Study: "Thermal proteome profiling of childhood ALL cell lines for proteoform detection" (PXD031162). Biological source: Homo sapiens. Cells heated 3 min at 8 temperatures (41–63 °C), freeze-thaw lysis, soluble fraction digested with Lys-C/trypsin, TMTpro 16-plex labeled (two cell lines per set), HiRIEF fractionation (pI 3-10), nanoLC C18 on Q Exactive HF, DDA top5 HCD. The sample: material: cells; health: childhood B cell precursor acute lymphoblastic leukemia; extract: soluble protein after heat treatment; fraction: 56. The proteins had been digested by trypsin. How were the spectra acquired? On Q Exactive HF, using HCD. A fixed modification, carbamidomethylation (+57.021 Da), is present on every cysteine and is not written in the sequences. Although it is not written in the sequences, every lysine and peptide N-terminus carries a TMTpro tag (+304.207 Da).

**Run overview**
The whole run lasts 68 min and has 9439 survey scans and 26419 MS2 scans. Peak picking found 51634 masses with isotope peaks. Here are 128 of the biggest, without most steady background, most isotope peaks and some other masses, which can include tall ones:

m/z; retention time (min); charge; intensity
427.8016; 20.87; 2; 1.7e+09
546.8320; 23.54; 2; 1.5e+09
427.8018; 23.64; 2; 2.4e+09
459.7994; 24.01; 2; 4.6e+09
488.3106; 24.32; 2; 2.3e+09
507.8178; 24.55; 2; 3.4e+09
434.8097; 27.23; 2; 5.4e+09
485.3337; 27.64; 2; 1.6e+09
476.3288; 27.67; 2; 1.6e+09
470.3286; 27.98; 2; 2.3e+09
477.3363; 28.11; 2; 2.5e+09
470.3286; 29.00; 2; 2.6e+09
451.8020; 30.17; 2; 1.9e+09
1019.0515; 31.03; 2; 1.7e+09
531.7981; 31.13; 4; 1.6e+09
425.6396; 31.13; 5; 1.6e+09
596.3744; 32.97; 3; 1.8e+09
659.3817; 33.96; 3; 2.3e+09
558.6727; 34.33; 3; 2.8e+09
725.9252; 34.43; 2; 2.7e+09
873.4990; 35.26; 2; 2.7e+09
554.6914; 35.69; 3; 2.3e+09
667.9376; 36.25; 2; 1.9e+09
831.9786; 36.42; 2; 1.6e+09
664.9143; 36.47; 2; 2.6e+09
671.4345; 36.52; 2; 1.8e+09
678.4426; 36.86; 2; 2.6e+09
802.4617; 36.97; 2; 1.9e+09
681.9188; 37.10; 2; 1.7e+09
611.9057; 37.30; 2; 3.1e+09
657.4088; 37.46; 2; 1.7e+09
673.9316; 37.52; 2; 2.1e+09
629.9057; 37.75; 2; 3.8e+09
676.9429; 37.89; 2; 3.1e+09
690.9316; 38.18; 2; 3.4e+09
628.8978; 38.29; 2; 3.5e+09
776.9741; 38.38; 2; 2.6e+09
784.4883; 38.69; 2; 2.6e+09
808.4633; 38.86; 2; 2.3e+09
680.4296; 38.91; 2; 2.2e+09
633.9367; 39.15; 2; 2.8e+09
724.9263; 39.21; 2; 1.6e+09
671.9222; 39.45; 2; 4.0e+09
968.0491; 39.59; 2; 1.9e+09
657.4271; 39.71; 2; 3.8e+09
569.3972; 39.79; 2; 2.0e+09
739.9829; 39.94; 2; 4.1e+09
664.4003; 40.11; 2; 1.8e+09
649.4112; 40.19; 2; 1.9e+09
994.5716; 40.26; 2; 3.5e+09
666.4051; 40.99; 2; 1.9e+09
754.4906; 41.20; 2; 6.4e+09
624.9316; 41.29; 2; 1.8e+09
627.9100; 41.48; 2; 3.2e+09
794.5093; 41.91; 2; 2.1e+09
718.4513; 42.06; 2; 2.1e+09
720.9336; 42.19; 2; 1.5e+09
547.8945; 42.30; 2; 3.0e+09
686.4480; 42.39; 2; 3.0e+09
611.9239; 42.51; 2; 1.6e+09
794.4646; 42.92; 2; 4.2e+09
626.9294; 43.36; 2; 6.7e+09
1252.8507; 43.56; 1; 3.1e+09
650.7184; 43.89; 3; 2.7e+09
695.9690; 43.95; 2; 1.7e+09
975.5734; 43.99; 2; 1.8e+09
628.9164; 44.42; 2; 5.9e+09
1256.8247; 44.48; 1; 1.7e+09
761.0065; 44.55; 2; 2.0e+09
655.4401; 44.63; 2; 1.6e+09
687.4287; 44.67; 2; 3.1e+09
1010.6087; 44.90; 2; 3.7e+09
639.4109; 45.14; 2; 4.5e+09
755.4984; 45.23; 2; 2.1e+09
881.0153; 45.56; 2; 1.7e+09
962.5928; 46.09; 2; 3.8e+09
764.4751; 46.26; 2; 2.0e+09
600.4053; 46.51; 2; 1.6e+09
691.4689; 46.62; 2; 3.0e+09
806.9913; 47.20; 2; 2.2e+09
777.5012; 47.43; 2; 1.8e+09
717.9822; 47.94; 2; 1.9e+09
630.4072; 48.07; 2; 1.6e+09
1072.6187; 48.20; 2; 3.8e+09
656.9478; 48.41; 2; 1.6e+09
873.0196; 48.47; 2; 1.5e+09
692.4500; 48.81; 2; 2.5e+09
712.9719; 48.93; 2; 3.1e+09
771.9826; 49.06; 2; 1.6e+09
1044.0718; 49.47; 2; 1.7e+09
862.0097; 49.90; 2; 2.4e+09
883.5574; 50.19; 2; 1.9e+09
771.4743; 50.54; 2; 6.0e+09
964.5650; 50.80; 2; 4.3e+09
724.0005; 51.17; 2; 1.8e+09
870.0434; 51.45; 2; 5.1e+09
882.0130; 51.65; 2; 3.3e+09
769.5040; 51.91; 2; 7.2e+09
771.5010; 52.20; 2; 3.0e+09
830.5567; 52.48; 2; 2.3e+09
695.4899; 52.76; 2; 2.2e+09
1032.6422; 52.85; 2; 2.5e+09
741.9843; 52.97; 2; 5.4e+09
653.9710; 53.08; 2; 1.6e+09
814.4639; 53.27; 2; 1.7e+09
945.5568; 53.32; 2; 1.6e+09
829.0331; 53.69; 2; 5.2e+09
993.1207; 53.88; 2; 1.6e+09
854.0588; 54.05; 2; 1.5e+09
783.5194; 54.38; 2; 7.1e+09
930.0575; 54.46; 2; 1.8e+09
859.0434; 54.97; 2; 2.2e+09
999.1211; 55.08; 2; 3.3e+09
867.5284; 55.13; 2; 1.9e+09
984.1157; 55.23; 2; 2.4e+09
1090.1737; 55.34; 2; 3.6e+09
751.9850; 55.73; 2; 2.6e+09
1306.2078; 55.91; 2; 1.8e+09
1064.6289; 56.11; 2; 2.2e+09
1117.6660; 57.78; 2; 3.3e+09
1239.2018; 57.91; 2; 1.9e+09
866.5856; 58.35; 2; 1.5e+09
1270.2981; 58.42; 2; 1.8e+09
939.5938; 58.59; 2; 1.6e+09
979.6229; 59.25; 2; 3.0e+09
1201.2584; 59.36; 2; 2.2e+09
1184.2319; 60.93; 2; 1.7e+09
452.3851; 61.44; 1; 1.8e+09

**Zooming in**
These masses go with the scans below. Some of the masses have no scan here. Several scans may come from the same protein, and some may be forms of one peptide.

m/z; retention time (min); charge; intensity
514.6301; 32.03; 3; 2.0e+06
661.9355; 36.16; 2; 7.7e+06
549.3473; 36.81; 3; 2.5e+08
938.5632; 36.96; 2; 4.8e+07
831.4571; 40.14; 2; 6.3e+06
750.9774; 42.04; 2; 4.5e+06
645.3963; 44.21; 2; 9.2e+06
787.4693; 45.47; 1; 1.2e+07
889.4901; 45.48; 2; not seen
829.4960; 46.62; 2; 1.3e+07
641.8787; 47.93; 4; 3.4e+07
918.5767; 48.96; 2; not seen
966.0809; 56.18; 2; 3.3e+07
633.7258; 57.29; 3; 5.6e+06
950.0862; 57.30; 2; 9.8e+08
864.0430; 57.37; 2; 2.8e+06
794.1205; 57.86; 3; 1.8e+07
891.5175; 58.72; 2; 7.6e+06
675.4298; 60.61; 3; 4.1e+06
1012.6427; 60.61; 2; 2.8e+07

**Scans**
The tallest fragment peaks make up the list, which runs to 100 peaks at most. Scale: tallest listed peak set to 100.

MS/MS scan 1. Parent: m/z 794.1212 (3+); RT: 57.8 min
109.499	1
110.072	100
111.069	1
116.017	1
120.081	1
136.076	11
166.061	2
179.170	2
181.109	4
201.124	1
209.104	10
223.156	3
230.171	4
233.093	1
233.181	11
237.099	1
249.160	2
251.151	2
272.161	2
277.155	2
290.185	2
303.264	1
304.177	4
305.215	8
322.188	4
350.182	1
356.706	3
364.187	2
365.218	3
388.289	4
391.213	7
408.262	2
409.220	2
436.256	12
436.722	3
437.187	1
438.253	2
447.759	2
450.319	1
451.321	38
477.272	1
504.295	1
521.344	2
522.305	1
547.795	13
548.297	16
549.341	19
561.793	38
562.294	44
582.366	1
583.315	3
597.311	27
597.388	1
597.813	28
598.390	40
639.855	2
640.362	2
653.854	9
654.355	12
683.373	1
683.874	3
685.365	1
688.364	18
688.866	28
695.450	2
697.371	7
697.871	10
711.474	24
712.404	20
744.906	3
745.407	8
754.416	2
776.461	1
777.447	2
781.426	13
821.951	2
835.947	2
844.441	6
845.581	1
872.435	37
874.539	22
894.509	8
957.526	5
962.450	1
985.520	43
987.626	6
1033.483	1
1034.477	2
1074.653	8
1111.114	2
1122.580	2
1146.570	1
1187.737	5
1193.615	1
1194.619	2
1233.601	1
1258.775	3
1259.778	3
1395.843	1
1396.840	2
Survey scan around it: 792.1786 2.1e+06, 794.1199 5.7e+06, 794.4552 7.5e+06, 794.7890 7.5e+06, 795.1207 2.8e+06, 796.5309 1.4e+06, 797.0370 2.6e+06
First choice: MIYCIHALSLYLFK - very strong
Assignments:
110.07: H immonium
120.08: F immonium
136.08: Y immonium
181.11: int HA-CO
201.12: int LS
209.10: int HA
223.16: int IH-CO
249.16: int IY-CO
251.15: int IH
272.16: int ALS
277.16: int IY
305.22: cleaved tag
322.19: int IHA
364.19: int SLY
408.26: a1
409.22: int HALS
436.26: b1
437.19: int IYC
451.32: y1
477.27: int LSLY
521.34: a2
549.34: b2
561.79: b6++
562.29: b6++ isotope
597.31: b7++
597.81: b7++ isotope
598.39: y2
653.85: b8++
654.36: b8++ isotope
688.36: b9-H2O++
688.87: b9-H2O++ isotope
697.37: b9++
697.87: b9++ isotope
711.47: y3
712.40: b3
744.91: b10-H2O++
844.44: a4
872.44: b4
874.54: y4
957.53: a5
985.52: b5
987.63: y5
1074.65: y6
1122.58: b6
1187.74: y7
1193.62: b7
1194.62: b7 isotope
1258.78: y8
1259.78: y8 isotope
1395.84: y9
1396.84: y9 isotope

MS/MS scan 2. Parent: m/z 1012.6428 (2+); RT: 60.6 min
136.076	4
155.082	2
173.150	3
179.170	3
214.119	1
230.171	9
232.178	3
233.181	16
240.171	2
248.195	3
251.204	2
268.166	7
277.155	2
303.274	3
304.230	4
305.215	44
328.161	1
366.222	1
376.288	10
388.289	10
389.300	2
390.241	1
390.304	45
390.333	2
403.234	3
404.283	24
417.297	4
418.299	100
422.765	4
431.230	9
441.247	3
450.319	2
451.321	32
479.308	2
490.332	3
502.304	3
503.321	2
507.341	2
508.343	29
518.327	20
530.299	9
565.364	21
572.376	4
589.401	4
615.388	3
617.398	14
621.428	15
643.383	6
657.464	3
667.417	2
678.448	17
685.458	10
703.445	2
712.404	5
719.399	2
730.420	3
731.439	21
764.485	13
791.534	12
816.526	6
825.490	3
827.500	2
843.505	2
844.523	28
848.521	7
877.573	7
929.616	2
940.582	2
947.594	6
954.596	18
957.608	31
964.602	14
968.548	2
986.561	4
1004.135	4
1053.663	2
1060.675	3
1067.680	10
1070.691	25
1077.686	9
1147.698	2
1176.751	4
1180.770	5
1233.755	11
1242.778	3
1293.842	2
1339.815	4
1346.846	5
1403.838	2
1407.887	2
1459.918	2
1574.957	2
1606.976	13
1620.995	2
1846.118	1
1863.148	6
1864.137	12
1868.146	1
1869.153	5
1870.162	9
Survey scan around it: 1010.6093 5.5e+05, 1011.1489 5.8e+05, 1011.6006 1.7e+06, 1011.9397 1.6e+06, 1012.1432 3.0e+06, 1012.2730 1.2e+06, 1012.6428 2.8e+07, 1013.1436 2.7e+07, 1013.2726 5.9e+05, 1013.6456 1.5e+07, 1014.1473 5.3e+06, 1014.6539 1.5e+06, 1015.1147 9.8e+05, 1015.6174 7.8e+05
First choice: VNVNLLIYLLNK - very strong
Assignments:
136.08: Y immonium
305.22: cleaved tag
328.16: int NVN
376.29: a1
390.24: int LIY
404.28: b1
441.25: int NVNL
451.32: y1
490.33: a2
503.32: int LLIY
518.33: b2
565.36: y2
589.40: a3
617.40: b3
678.45: y3
703.45: a4
731.44: b4
791.53: y4
816.53: a5
827.50: b5-NH3
844.52: b5
929.62: a6
940.58: b6-NH3
954.60: y5
957.61: b6
1004.14: prec-NH3++
1053.66: b7-NH3
1067.68: y6
1070.69: b7
1180.77: y7
1233.76: b8
1293.84: y8
1346.85: b9
1407.89: y9
1459.92: b10
1621.00: y11

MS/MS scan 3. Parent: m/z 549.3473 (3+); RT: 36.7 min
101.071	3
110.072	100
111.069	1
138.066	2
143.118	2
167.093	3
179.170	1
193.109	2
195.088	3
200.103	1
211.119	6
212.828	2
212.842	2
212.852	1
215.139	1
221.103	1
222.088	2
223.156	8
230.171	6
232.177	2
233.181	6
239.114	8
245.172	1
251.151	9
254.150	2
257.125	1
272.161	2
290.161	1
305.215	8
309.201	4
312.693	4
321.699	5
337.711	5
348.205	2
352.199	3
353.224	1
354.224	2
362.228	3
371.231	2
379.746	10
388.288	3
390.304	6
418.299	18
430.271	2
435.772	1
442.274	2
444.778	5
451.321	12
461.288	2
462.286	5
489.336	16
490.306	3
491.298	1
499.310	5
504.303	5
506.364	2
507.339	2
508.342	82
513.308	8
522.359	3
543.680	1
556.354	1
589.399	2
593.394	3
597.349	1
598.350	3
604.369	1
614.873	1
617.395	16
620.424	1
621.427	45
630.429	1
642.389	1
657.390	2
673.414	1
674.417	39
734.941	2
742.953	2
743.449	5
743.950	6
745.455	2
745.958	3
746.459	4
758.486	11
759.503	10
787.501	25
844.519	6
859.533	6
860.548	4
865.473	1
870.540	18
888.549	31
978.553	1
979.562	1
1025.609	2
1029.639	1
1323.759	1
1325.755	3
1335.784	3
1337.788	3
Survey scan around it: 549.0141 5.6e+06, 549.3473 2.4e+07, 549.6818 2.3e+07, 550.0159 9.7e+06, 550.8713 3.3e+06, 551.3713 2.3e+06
First choice: LAQGLTHLGK - very strong
Assignments:
101.07: Q immonium
110.07: H immonium
200.10: int AQ
211.12: int TH-CO
215.14: int LT
221.10: int TH-H2O
223.16: int HL-CO
239.11: int TH
251.15: int HL
254.15: int GLT-H2O
257.13: int AQG
272.16: int GLT
305.22: cleaved tag
352.20: int LTH
371.23: y4-NH3++
379.75: y4++
390.30: a1
418.30: b1
430.27: y5++
451.32: y1
489.34: b2
504.30: b7-H2O++
508.34: y2
513.31: b7++
589.40: a3
614.87: y9++
617.40: b3
621.43: y3
657.39: b4-NH3
674.42: b4
758.49: y4
759.50: a5
787.50: b5
859.53: y5
860.55: a6
870.54: b6-H2O
888.55: b6
1025.61: b7
1029.64: y7

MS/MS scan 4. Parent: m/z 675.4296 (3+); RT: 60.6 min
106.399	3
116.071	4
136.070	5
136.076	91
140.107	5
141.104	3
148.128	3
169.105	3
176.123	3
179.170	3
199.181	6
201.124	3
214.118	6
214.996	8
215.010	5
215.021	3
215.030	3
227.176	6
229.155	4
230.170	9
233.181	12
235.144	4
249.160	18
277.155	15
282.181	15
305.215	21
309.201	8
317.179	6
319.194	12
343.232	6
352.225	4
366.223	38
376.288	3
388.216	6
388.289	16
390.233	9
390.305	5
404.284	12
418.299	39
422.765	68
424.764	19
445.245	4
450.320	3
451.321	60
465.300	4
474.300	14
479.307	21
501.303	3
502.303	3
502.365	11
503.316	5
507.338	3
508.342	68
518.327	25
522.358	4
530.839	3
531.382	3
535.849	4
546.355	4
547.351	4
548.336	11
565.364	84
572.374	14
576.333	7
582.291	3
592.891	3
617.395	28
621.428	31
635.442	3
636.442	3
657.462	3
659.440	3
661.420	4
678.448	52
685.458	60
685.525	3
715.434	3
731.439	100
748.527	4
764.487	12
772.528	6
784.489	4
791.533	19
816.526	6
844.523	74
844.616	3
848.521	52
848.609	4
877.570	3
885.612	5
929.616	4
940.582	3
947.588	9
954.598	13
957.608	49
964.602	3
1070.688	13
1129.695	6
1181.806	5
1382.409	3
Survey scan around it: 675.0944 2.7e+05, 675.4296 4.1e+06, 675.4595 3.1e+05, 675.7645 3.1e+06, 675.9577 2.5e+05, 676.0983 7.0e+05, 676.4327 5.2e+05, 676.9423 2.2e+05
The same neutral mass as scan 2, in a different charge state and at about the same time. Shared peaks include scan 2's b5, b6, b7, y1, y2, y3, y4 and y5.
First choice: VNVNLLIYLLNK - very strong
Assignments:
136.08: Y immonium
199.18: int LL-CO
214.12: int NV
227.18: int LL
249.16: int IY-CO
277.16: int IY
305.22: cleaved tag
376.29: a1
404.28: b1
451.32: y1
501.30: b2-NH3
518.33: b2
547.35: y2-H2O
548.34: y2-NH3
565.36: y2
617.40: b3
661.42: y3-NH3
678.45: y3
731.44: b4
791.53: y4
816.53: a5
844.52: b5
929.62: a6
940.58: b6-NH3
954.60: y5
957.61: b6
1070.69: b7

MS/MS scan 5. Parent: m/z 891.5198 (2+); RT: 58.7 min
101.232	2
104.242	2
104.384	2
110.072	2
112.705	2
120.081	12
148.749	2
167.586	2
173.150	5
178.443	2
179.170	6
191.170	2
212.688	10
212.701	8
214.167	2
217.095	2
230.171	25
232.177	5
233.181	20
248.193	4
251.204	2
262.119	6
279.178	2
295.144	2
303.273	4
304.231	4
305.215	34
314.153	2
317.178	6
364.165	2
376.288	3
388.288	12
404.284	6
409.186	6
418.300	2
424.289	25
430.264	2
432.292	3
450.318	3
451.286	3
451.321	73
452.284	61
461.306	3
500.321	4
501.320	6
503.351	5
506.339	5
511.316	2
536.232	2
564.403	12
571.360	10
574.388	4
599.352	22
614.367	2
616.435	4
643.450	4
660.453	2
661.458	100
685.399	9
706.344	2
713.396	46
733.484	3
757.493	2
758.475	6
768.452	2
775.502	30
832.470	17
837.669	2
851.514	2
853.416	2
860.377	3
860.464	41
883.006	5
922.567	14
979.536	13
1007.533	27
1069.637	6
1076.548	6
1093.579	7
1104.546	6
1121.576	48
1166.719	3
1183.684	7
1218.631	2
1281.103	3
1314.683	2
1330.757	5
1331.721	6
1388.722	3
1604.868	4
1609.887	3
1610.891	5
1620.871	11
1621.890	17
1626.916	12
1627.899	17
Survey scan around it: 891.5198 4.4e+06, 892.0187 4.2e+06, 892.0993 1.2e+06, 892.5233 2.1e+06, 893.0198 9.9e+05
First choice: FFNFFNPLK - very strong
Assignments:
120.08: F immonium
262.12: int FN
295.14: int FF
305.22: cleaved tag
409.19: int FNF
424.29: a1
451.32: y1
452.28: b1
564.40: y2
571.36: a2
599.35: b2
643.45: y3-H2O
661.46: y3
685.40: a3
713.40: b3
757.49: y4-H2O
758.48: y4-NH3
775.50: y4
832.47: a4
860.46: b4
883.01: prec-NH3++
922.57: y5
979.54: a5
1007.53: b5
1069.64: y6
1093.58: a6
1104.55: b6-NH3
1121.58: b6
1183.68: y7
1218.63: b7
1314.68: b8-NH3
1330.76: y8
1331.72: b8

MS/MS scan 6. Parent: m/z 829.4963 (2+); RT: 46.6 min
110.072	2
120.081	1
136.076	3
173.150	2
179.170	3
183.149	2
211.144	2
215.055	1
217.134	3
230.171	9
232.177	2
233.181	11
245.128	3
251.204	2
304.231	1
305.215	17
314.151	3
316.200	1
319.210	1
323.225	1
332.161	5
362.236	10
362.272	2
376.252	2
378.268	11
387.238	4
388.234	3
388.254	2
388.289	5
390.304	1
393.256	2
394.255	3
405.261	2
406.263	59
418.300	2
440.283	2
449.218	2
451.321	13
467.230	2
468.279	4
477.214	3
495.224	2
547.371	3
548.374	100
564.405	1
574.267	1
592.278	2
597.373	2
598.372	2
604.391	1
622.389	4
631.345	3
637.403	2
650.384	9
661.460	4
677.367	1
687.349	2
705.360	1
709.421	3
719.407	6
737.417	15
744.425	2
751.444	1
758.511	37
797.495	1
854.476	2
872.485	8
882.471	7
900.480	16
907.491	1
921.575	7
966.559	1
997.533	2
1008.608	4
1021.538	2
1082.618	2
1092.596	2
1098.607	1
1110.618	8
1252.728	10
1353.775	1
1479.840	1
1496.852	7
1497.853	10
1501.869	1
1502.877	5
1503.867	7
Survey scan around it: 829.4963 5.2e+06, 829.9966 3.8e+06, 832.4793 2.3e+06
First choice: TPFSYPLPK - very strong
Assignments:
120.08: F immonium
136.08: Y immonium
183.15: int PL-CO
211.14: int PL
217.13: int PF-CO
245.13: int PF
305.22: cleaved tag
314.15: int PFS-H2O
332.16: int PFS
378.27: a1
406.26: b1
451.32: y1
495.22: int PFSY
548.37: y2
592.28: int PFSYP
622.39: a3
650.38: b3
661.46: y3
705.36: int PFSYPL
709.42: a4
719.41: b4-H2O
737.42: b4
758.51: y4
872.49: a5
882.47: b5-H2O
900.48: b5
921.58: y5
997.53: b6
1008.61: y6
1082.62: a7
1110.62: b7
1252.73: y8

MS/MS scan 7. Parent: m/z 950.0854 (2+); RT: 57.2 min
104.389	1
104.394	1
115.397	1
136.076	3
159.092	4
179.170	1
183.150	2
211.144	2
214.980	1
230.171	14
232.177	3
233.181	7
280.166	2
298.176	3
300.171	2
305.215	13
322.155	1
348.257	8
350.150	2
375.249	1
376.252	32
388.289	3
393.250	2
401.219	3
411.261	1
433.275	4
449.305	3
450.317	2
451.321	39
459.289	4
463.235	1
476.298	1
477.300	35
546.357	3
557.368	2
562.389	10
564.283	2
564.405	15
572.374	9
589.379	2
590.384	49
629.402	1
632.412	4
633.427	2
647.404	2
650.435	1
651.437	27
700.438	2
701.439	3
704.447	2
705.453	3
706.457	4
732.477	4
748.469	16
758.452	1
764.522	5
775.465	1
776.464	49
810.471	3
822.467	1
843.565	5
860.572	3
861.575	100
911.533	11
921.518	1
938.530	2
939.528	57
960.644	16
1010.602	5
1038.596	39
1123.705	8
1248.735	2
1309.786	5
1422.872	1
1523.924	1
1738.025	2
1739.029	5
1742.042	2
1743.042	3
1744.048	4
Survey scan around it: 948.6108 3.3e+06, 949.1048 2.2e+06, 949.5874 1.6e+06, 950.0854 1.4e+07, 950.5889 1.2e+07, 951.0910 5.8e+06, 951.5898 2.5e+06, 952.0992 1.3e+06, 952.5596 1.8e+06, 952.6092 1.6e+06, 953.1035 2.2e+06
First choice: ATLWYVPLSLK - very strong
Assignments:
136.08: Y immonium
159.09: W immonium
183.15: int PL-CO
211.14: int PL
280.17: int PLS-H2O
298.18: int PLS
300.17: int LW
305.22: cleaved tag
322.16: int WY-CO
348.26: a1
350.15: int WY
376.25: b1
401.22: int TLW
411.26: int PLSL
449.31: a2
451.32: y1
459.29: b2-H2O
463.24: int LWY
477.30: b2
562.39: a3
564.28: int TLWY
564.41: y2
572.37: b3-H2O
590.38: b3
633.43: y3-H2O
651.44: y3
748.47: a4
758.45: b4-H2O
764.52: y4
776.46: b4
843.57: y5-H2O
861.58: y5
911.53: a5
921.52: b5-H2O
939.53: b5
960.64: y6
1010.60: a6
1038.60: b6
1123.71: y7
1248.74: b8
1309.79: y8
1422.87: y9
1523.92: y10

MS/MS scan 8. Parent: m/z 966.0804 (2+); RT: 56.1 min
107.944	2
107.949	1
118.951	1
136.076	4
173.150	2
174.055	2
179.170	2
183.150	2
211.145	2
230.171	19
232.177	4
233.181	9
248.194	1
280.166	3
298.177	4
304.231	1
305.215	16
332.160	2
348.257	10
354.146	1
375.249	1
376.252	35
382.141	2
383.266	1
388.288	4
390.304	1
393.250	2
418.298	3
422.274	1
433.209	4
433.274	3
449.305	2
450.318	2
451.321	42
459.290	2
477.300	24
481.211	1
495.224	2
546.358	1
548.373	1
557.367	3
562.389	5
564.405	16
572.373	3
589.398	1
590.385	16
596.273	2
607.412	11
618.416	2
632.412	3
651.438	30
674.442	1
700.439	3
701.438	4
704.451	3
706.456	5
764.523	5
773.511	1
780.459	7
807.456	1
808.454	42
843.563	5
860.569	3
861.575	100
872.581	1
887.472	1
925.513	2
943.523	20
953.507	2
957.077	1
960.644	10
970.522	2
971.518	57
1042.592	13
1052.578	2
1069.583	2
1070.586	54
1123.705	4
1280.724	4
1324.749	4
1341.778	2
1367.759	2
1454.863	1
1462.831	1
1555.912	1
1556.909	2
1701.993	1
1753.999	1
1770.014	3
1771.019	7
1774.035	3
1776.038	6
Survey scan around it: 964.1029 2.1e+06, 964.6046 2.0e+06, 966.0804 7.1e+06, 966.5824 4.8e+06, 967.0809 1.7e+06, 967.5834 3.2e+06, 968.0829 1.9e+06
Relative to scan 7, the neutral mass is about 31.99 Da heavier. Shared peaks include scan 7's b3, y1, y2, y3, y4, y5, y6 and y7. Moved by the same mass: scan 7's b4 to 808.45, b5 to 971.52, b6 to 1070.59, b8 to 1280.72, y8 to 1341.78.
First choice: ATLW(diox)YVPLSLK - strong
Assignments:
136.08: Y immonium
183.15: int PL-CO
211.15: int PL
280.17: int PLS-H2O
298.18: int PLS
305.22: cleaved tag
332.16: int LW(diox)
348.26: a1
354.15: int W(diox)Y-CO
376.25: b1
382.14: int W(diox)Y
433.21: int TLW(diox)
449.31: a2
451.32: y1
459.29: b2-H2O
477.30: b2
481.21: int W(diox)YV
495.22: int LW(diox)Y
562.39: a3
564.41: y2
572.37: b3-H2O
590.39: b3
596.27: int TLW(diox)Y
651.44: y3
764.52: y4
780.46: a4
808.45: b4
843.56: y5-H2O
861.58: y5
943.52: a5
953.51: b5-H2O
957.08: prec-H2O++
960.64: y6
971.52: b5
1042.59: a6
1052.58: b6-H2O
1070.59: b6
1123.71: y7
1280.72: b8
1324.75: y8-NH3
1341.78: y8
1367.76: b9
1454.86: y9
1462.83: b10-H2O
1555.91: y10
1556.91: y10 isotope

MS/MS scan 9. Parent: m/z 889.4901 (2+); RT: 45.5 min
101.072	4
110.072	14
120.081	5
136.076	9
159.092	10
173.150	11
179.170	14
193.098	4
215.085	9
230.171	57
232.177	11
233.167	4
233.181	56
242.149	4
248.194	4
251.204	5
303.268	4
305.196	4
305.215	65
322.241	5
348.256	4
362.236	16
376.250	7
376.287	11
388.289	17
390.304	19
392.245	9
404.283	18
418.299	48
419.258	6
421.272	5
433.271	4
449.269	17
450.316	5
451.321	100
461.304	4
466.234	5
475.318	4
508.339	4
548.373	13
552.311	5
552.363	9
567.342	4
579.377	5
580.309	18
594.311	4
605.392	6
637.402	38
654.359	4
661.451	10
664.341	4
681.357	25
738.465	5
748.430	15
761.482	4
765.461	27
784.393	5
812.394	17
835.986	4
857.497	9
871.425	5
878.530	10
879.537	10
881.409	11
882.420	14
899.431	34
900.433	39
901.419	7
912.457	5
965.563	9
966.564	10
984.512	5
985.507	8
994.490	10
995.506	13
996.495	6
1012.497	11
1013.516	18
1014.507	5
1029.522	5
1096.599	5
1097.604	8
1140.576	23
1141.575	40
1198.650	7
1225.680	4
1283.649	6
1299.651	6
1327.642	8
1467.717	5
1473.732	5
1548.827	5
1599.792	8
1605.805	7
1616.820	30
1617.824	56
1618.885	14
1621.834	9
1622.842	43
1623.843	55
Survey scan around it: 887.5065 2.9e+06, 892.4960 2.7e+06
First choice: GSMTMSIQWK at M+1 - very strong
Assignments:
101.07: Q immonium
159.09: W immonium
305.22: cleaved tag
362.24: b1
421.27: a2
449.27: b2
451.32: y1
552.31: a3
580.31: b3
637.40: y2
681.36: b4
748.43: y3-NH3
765.46: y3
812.39: b5
878.53: y4
879.54: y4 isotope
881.41: b6-H2O
882.42: b6-H2O isotope
899.43: b6
900.43: b6 isotope
965.56: y5
966.56: y5 isotope
994.49: b7-H2O
1012.50: b7
1096.60: y6
1097.60: y6 isotope
1140.58: b8
1141.58: b8 isotope

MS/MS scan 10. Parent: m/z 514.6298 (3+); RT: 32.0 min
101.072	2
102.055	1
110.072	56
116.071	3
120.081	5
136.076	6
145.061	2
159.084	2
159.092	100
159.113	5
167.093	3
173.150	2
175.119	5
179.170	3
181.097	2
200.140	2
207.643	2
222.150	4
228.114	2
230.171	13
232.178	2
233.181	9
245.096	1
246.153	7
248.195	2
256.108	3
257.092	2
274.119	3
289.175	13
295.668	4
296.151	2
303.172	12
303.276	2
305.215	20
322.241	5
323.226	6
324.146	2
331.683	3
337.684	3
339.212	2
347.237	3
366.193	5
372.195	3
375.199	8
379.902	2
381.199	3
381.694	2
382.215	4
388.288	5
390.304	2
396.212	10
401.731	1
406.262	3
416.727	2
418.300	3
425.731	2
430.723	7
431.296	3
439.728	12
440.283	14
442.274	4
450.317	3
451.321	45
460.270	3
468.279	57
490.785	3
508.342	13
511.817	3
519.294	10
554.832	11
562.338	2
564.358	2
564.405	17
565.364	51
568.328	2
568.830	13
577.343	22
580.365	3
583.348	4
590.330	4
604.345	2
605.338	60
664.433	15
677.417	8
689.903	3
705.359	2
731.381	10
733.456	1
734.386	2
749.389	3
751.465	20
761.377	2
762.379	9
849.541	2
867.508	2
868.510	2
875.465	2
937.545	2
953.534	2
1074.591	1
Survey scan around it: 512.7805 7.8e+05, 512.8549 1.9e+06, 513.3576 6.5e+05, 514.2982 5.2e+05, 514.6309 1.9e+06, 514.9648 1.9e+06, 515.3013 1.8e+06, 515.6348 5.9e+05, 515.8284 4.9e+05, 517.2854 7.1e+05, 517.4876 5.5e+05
First choice: YHWSVGGK - very strong
Assignments:
110.07: H immonium
136.08: Y immonium
159.09: W immonium
256.11: int WS-H2O
274.12: int WS
296.15: int HW-CO
303.17: b2++
305.22: cleaved tag
324.15: int HW
396.21: b3++
430.72: b4-H2O++
439.73: b4++
440.28: a1
451.32: y1
460.27: y6-H2O++
468.28: b1
508.34: y2
565.36: y3
577.34: a2
605.34: b2
664.43: y4
733.46: y5-H2O
751.47: y5
937.55: y6

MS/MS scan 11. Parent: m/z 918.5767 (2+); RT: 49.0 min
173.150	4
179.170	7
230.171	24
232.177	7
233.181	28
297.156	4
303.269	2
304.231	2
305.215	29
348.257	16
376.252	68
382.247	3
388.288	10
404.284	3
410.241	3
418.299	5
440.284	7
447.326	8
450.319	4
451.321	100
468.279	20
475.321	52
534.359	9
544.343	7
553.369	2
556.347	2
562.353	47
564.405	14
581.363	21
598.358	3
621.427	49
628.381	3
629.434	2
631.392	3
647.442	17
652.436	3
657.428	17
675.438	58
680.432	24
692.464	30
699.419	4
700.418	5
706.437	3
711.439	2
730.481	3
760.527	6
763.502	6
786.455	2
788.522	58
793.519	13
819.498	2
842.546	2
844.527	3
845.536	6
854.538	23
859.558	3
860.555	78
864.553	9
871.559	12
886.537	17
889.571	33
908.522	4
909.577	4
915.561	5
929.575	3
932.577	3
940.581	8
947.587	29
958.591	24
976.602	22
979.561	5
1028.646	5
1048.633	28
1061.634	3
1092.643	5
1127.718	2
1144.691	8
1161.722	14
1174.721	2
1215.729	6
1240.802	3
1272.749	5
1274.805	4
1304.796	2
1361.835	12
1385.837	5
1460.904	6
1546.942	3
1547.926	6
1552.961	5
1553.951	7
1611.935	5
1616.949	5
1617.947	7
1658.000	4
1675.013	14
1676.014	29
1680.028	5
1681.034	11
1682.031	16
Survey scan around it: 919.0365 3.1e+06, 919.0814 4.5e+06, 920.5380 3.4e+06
First choice: AVSLLTSPAAGIK - very strong
Assignments:
297.16: int PAAG
305.22: cleaved tag
348.26: a1
376.25: b1
410.24: int PAAGI
447.33: a2
451.32: y1
475.32: b2
534.36: a3
544.34: b3-H2O
562.35: b3
564.41: y2
581.36: y9++
621.43: y3
647.44: a4
657.43: b4-H2O
675.44: b4
692.46: y4
760.53: a5
763.50: y5
788.52: b5
860.56: y6
871.56: b6-H2O
889.57: b6
909.58: prec-H2O++
929.58: y7-H2O
947.59: y7
958.59: b7-H2O
976.60: b7
1048.63: y8
1144.69: b9
1161.72: y9
1215.73: b10
1272.75: b11
1274.81: y10
1361.84: y11
1385.84: b12
1460.90: y12

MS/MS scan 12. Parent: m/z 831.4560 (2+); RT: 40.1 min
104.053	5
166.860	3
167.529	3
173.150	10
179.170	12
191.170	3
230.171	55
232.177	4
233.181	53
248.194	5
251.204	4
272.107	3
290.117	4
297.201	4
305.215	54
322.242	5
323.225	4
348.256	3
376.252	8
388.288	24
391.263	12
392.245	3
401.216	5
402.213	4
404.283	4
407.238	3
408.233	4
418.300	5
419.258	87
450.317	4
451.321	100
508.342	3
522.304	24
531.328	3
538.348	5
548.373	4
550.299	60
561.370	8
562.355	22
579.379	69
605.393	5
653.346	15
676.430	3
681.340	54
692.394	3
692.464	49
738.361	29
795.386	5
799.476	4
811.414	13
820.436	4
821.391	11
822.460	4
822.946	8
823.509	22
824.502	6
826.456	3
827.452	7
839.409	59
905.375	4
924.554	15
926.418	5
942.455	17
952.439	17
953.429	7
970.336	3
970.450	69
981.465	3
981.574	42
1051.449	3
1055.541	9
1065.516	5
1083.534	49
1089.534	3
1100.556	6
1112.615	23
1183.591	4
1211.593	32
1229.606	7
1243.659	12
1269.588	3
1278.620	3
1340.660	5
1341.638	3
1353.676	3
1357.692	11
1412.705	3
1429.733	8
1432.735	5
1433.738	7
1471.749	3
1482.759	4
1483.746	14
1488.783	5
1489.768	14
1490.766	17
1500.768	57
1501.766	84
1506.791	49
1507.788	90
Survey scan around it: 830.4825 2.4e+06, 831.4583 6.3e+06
First choice: NMMGTMIQK - very strong
Assignments:
104.05: M immonium
272.11: int MGT-H2O
290.12: int MGT
305.22: cleaved tag
391.26: a1
419.26: b1
451.32: y1
522.30: a2
550.30: b2
561.37: y2-H2O
562.36: y2-NH3
579.38: y2
653.35: a3
681.34: b3
692.46: y3
738.36: b4
811.41: a5
821.39: b5-H2O
822.95: prec-NH3++
823.51: y4
839.41: b5
924.55: y5
942.46: a6
952.44: b6-H2O
953.43: b6-NH3
970.45: b6
981.57: y6
1055.54: a7
1065.52: b7-H2O
1083.53: b7
1112.62: y7
1183.59: a8
1211.59: b8
1243.66: y8

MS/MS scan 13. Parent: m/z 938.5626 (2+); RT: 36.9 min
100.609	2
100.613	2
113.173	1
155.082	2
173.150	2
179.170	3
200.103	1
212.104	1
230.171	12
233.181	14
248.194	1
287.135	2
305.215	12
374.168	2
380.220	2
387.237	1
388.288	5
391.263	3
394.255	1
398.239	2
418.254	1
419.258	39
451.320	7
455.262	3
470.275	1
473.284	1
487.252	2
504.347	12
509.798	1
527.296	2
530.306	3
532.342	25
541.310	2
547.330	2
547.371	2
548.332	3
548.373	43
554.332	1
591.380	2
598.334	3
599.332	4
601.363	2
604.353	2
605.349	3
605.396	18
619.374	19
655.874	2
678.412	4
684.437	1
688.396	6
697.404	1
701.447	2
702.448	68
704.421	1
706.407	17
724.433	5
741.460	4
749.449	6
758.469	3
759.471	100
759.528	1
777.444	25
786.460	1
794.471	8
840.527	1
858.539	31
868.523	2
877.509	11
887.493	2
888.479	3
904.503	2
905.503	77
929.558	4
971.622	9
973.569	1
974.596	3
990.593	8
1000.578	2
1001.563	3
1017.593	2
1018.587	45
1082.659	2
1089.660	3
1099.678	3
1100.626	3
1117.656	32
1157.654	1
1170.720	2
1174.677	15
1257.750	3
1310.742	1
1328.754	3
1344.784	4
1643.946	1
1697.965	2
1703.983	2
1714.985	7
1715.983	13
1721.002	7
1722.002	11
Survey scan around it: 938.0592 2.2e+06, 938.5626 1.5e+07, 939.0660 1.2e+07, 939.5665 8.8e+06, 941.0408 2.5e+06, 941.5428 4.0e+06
First choice: NISSAQIVGPGPK - very strong
Assignments:
155.08: int GP
200.10: int AQ
212.10: int GPG
287.14: int SAQ
305.22: cleaved tag
374.17: int SSAQ
391.26: a1
398.24: int QIVG
419.26: b1
451.32: y1
504.35: a2
532.34: b2
548.37: y2
591.38: a3
601.36: b3-H2O
605.40: y3
619.37: b3
678.41: a4
684.44: y4-H2O
688.40: b4-H2O
702.45: y4
706.41: b4
749.45: a5
759.47: y5
777.44: b5
858.54: y6
877.51: a6
887.49: b6-H2O
888.48: b6-NH3
905.50: b6
929.56: prec-H2O++
971.62: y7
990.59: a7
1000.58: b7-H2O
1001.56: b7-NH3
1018.59: b7
1082.66: y8-NH3
1089.66: a8
1099.68: y8
1100.63: b8-NH3
1117.66: b8
1157.65: b9-NH3
1170.72: y9
1174.68: b9
1257.75: y10
1310.74: b11-H2O
1328.75: b11
1344.78: y11

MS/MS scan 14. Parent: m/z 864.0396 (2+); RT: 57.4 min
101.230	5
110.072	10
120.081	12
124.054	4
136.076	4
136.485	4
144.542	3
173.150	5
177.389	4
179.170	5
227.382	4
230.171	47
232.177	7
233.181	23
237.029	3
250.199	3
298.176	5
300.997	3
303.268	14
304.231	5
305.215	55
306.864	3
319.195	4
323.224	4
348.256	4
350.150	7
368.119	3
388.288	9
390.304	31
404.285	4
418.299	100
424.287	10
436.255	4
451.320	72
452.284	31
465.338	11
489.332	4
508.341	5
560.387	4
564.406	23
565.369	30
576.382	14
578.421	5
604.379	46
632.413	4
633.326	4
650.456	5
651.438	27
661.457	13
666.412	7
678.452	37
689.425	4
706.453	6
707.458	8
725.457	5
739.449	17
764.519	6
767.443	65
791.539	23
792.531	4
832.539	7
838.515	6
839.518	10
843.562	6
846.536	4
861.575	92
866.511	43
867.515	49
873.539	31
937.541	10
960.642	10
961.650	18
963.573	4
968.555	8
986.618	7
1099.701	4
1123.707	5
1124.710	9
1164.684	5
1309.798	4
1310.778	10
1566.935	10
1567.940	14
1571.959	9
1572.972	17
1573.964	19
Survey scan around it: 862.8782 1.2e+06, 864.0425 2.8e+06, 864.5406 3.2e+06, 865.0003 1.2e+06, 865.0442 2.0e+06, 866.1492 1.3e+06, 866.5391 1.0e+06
Against scan 7, this peptide measures about 172.09 Da lighter. Recurring here: that scan's y1, y2, y3, y4, y5, y6, y7 and y8. Moved by the same mass: scan 7's b3 to 418.30 (b1 here), b4 to 604.38 (b2 here), b5 to 767.44 (b3 here), b6 to 866.51 (b4 here).
First choice: LWYVPLSLK - very strong
Assignments:
136.08: Y immonium
298.18: int PLS
305.22: cleaved tag
350.15: int WY
390.30: a1
418.30: b1
451.32: y1
564.41: y2
576.38: a2
604.38: b2
651.44: y3
739.45: a3
764.52: y4
767.44: b3
838.52: a4
843.56: y5-H2O
861.58: y5
866.51: b4
960.64: y6
963.57: b5
1123.71: y7
1309.80: y8

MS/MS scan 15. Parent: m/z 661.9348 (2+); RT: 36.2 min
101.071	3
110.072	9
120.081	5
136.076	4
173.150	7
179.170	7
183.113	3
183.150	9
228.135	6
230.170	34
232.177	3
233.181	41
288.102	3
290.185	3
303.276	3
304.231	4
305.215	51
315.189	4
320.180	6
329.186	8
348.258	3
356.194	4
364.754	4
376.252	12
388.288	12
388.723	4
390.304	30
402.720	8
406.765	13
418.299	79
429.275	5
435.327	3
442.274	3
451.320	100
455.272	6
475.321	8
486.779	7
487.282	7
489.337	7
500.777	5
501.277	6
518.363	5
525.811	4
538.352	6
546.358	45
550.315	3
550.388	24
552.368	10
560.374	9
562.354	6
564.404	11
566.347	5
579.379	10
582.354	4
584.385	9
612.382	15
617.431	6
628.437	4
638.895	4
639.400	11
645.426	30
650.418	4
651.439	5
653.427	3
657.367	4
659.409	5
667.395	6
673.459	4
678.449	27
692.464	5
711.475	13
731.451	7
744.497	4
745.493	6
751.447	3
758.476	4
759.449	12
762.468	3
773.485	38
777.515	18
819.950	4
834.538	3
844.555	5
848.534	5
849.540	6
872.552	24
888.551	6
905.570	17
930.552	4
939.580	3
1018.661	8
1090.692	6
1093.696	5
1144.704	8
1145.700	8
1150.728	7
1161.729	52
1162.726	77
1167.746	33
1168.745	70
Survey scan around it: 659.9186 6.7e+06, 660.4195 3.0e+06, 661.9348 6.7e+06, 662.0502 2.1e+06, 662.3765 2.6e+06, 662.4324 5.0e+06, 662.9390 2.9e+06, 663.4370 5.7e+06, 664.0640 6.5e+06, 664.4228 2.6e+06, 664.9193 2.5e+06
First choice: IAGVNIK - strong
Assignments:
228.14: int AGV
305.22: cleaved tag
390.30: a1
418.30: b1
451.32: y1
489.34: b2
518.36: a3
546.36: b3
564.40: y2
617.43: a4
645.43: b4
653.43: prec-NH3++
678.45: y3
777.52: y4
834.54: y5
844.56: a6
872.55: b6
888.55: y6-NH3
905.57: y6

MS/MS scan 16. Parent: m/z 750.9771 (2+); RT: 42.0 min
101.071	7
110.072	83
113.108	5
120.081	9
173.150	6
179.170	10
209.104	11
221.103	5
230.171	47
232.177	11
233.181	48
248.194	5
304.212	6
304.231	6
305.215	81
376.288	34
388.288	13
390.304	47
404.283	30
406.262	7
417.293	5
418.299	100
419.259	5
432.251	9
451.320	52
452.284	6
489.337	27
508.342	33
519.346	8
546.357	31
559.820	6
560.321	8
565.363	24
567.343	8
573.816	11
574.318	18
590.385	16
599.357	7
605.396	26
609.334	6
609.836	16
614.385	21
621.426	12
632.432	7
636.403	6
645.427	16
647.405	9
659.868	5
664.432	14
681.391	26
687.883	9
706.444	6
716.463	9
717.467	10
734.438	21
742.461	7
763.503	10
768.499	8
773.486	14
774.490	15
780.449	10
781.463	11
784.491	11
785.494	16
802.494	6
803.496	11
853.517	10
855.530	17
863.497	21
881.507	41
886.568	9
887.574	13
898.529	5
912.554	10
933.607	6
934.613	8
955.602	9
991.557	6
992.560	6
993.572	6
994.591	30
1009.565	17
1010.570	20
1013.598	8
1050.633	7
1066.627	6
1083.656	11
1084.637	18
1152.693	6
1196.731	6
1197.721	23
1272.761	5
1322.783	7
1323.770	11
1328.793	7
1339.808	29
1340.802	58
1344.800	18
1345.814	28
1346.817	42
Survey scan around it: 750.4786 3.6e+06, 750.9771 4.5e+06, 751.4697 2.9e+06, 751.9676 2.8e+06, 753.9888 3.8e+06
First choice: IQVAGIYK at M+1 - very strong
Assignments:
101.07: Q immonium
305.22: cleaved tag
390.30: a1
418.30: b1
451.32: y1
546.36: b2
614.39: y2
645.43: b3
716.46: b4
717.47: b4 isotope
773.49: b5
774.49: b5 isotope
784.49: y4
785.49: y4 isotope
855.53: y5
886.57: b6
887.57: b6 isotope

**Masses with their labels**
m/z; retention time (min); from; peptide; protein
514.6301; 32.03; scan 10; YHWSVGGK; MTHFD1L
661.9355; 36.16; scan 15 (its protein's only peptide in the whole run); IAGVNIK; CFHR5 (rests on one peptide)
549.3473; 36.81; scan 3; LAQGLTHLGK; PSMD2
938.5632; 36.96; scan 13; NISSAQIVGPGPK; IST1
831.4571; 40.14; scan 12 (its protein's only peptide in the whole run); NMMGTMIQK; NFKB2 (rests on one peptide)
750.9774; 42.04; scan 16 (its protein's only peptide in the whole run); IQVAGIYK at M+1; BRMS1 (rests on one peptide)
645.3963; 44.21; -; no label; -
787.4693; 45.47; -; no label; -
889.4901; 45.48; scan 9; GSMTMSIQWK at M+1; MTHFD1L
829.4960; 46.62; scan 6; TPFSYPLPK; IST1
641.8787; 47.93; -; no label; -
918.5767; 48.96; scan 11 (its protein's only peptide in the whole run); AVSLLTSPAAGIK; MDM1 (rests on one peptide)
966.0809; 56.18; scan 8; ATLW(diox)YVPLSLK; ACOT7
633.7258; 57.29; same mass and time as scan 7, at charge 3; ATLWYVPLSLK; ACOT7
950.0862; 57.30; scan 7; ATLWYVPLSLK; ACOT7
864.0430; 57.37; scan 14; LWYVPLSLK; ACOT7
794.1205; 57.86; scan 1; MIYCIHALSLYLFK; IQGAP2
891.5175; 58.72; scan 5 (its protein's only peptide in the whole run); FFNFFNPLK; NAP1L4 (rests on one peptide)
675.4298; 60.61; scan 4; VNVNLLIYLLNK; IQGAP2
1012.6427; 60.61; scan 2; VNVNLLIYLLNK; IQGAP2

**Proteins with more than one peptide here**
- Scans 1, 2 and 4: 2 peptides of Ras GTPase-activating-like protein IQGAP2 (IQGAP2, Q13576). These scans cover residues 145-158 and 1559-1570 of its 1575 residues.
- Scans 6 and 13: 2 peptides of IST1 homolog (IST1, P53990). These scans cover residues 241-249 and 291-303 of its 364 residues.
- Scans 7, 8 and 14: 2 peptides of Cytosolic acyl coenzyme A thioester hydrolase (ACOT7, O00154). These scans cover residues 158-168 of its 380 residues.
- Scans 9 and 10: 2 peptides of Monofunctional C1-tetrahydrofolate synthase, mitochondrial (MTHFD1L, Q6UB35). These scans cover residues 244-253 and 829-836 of its 978 residues.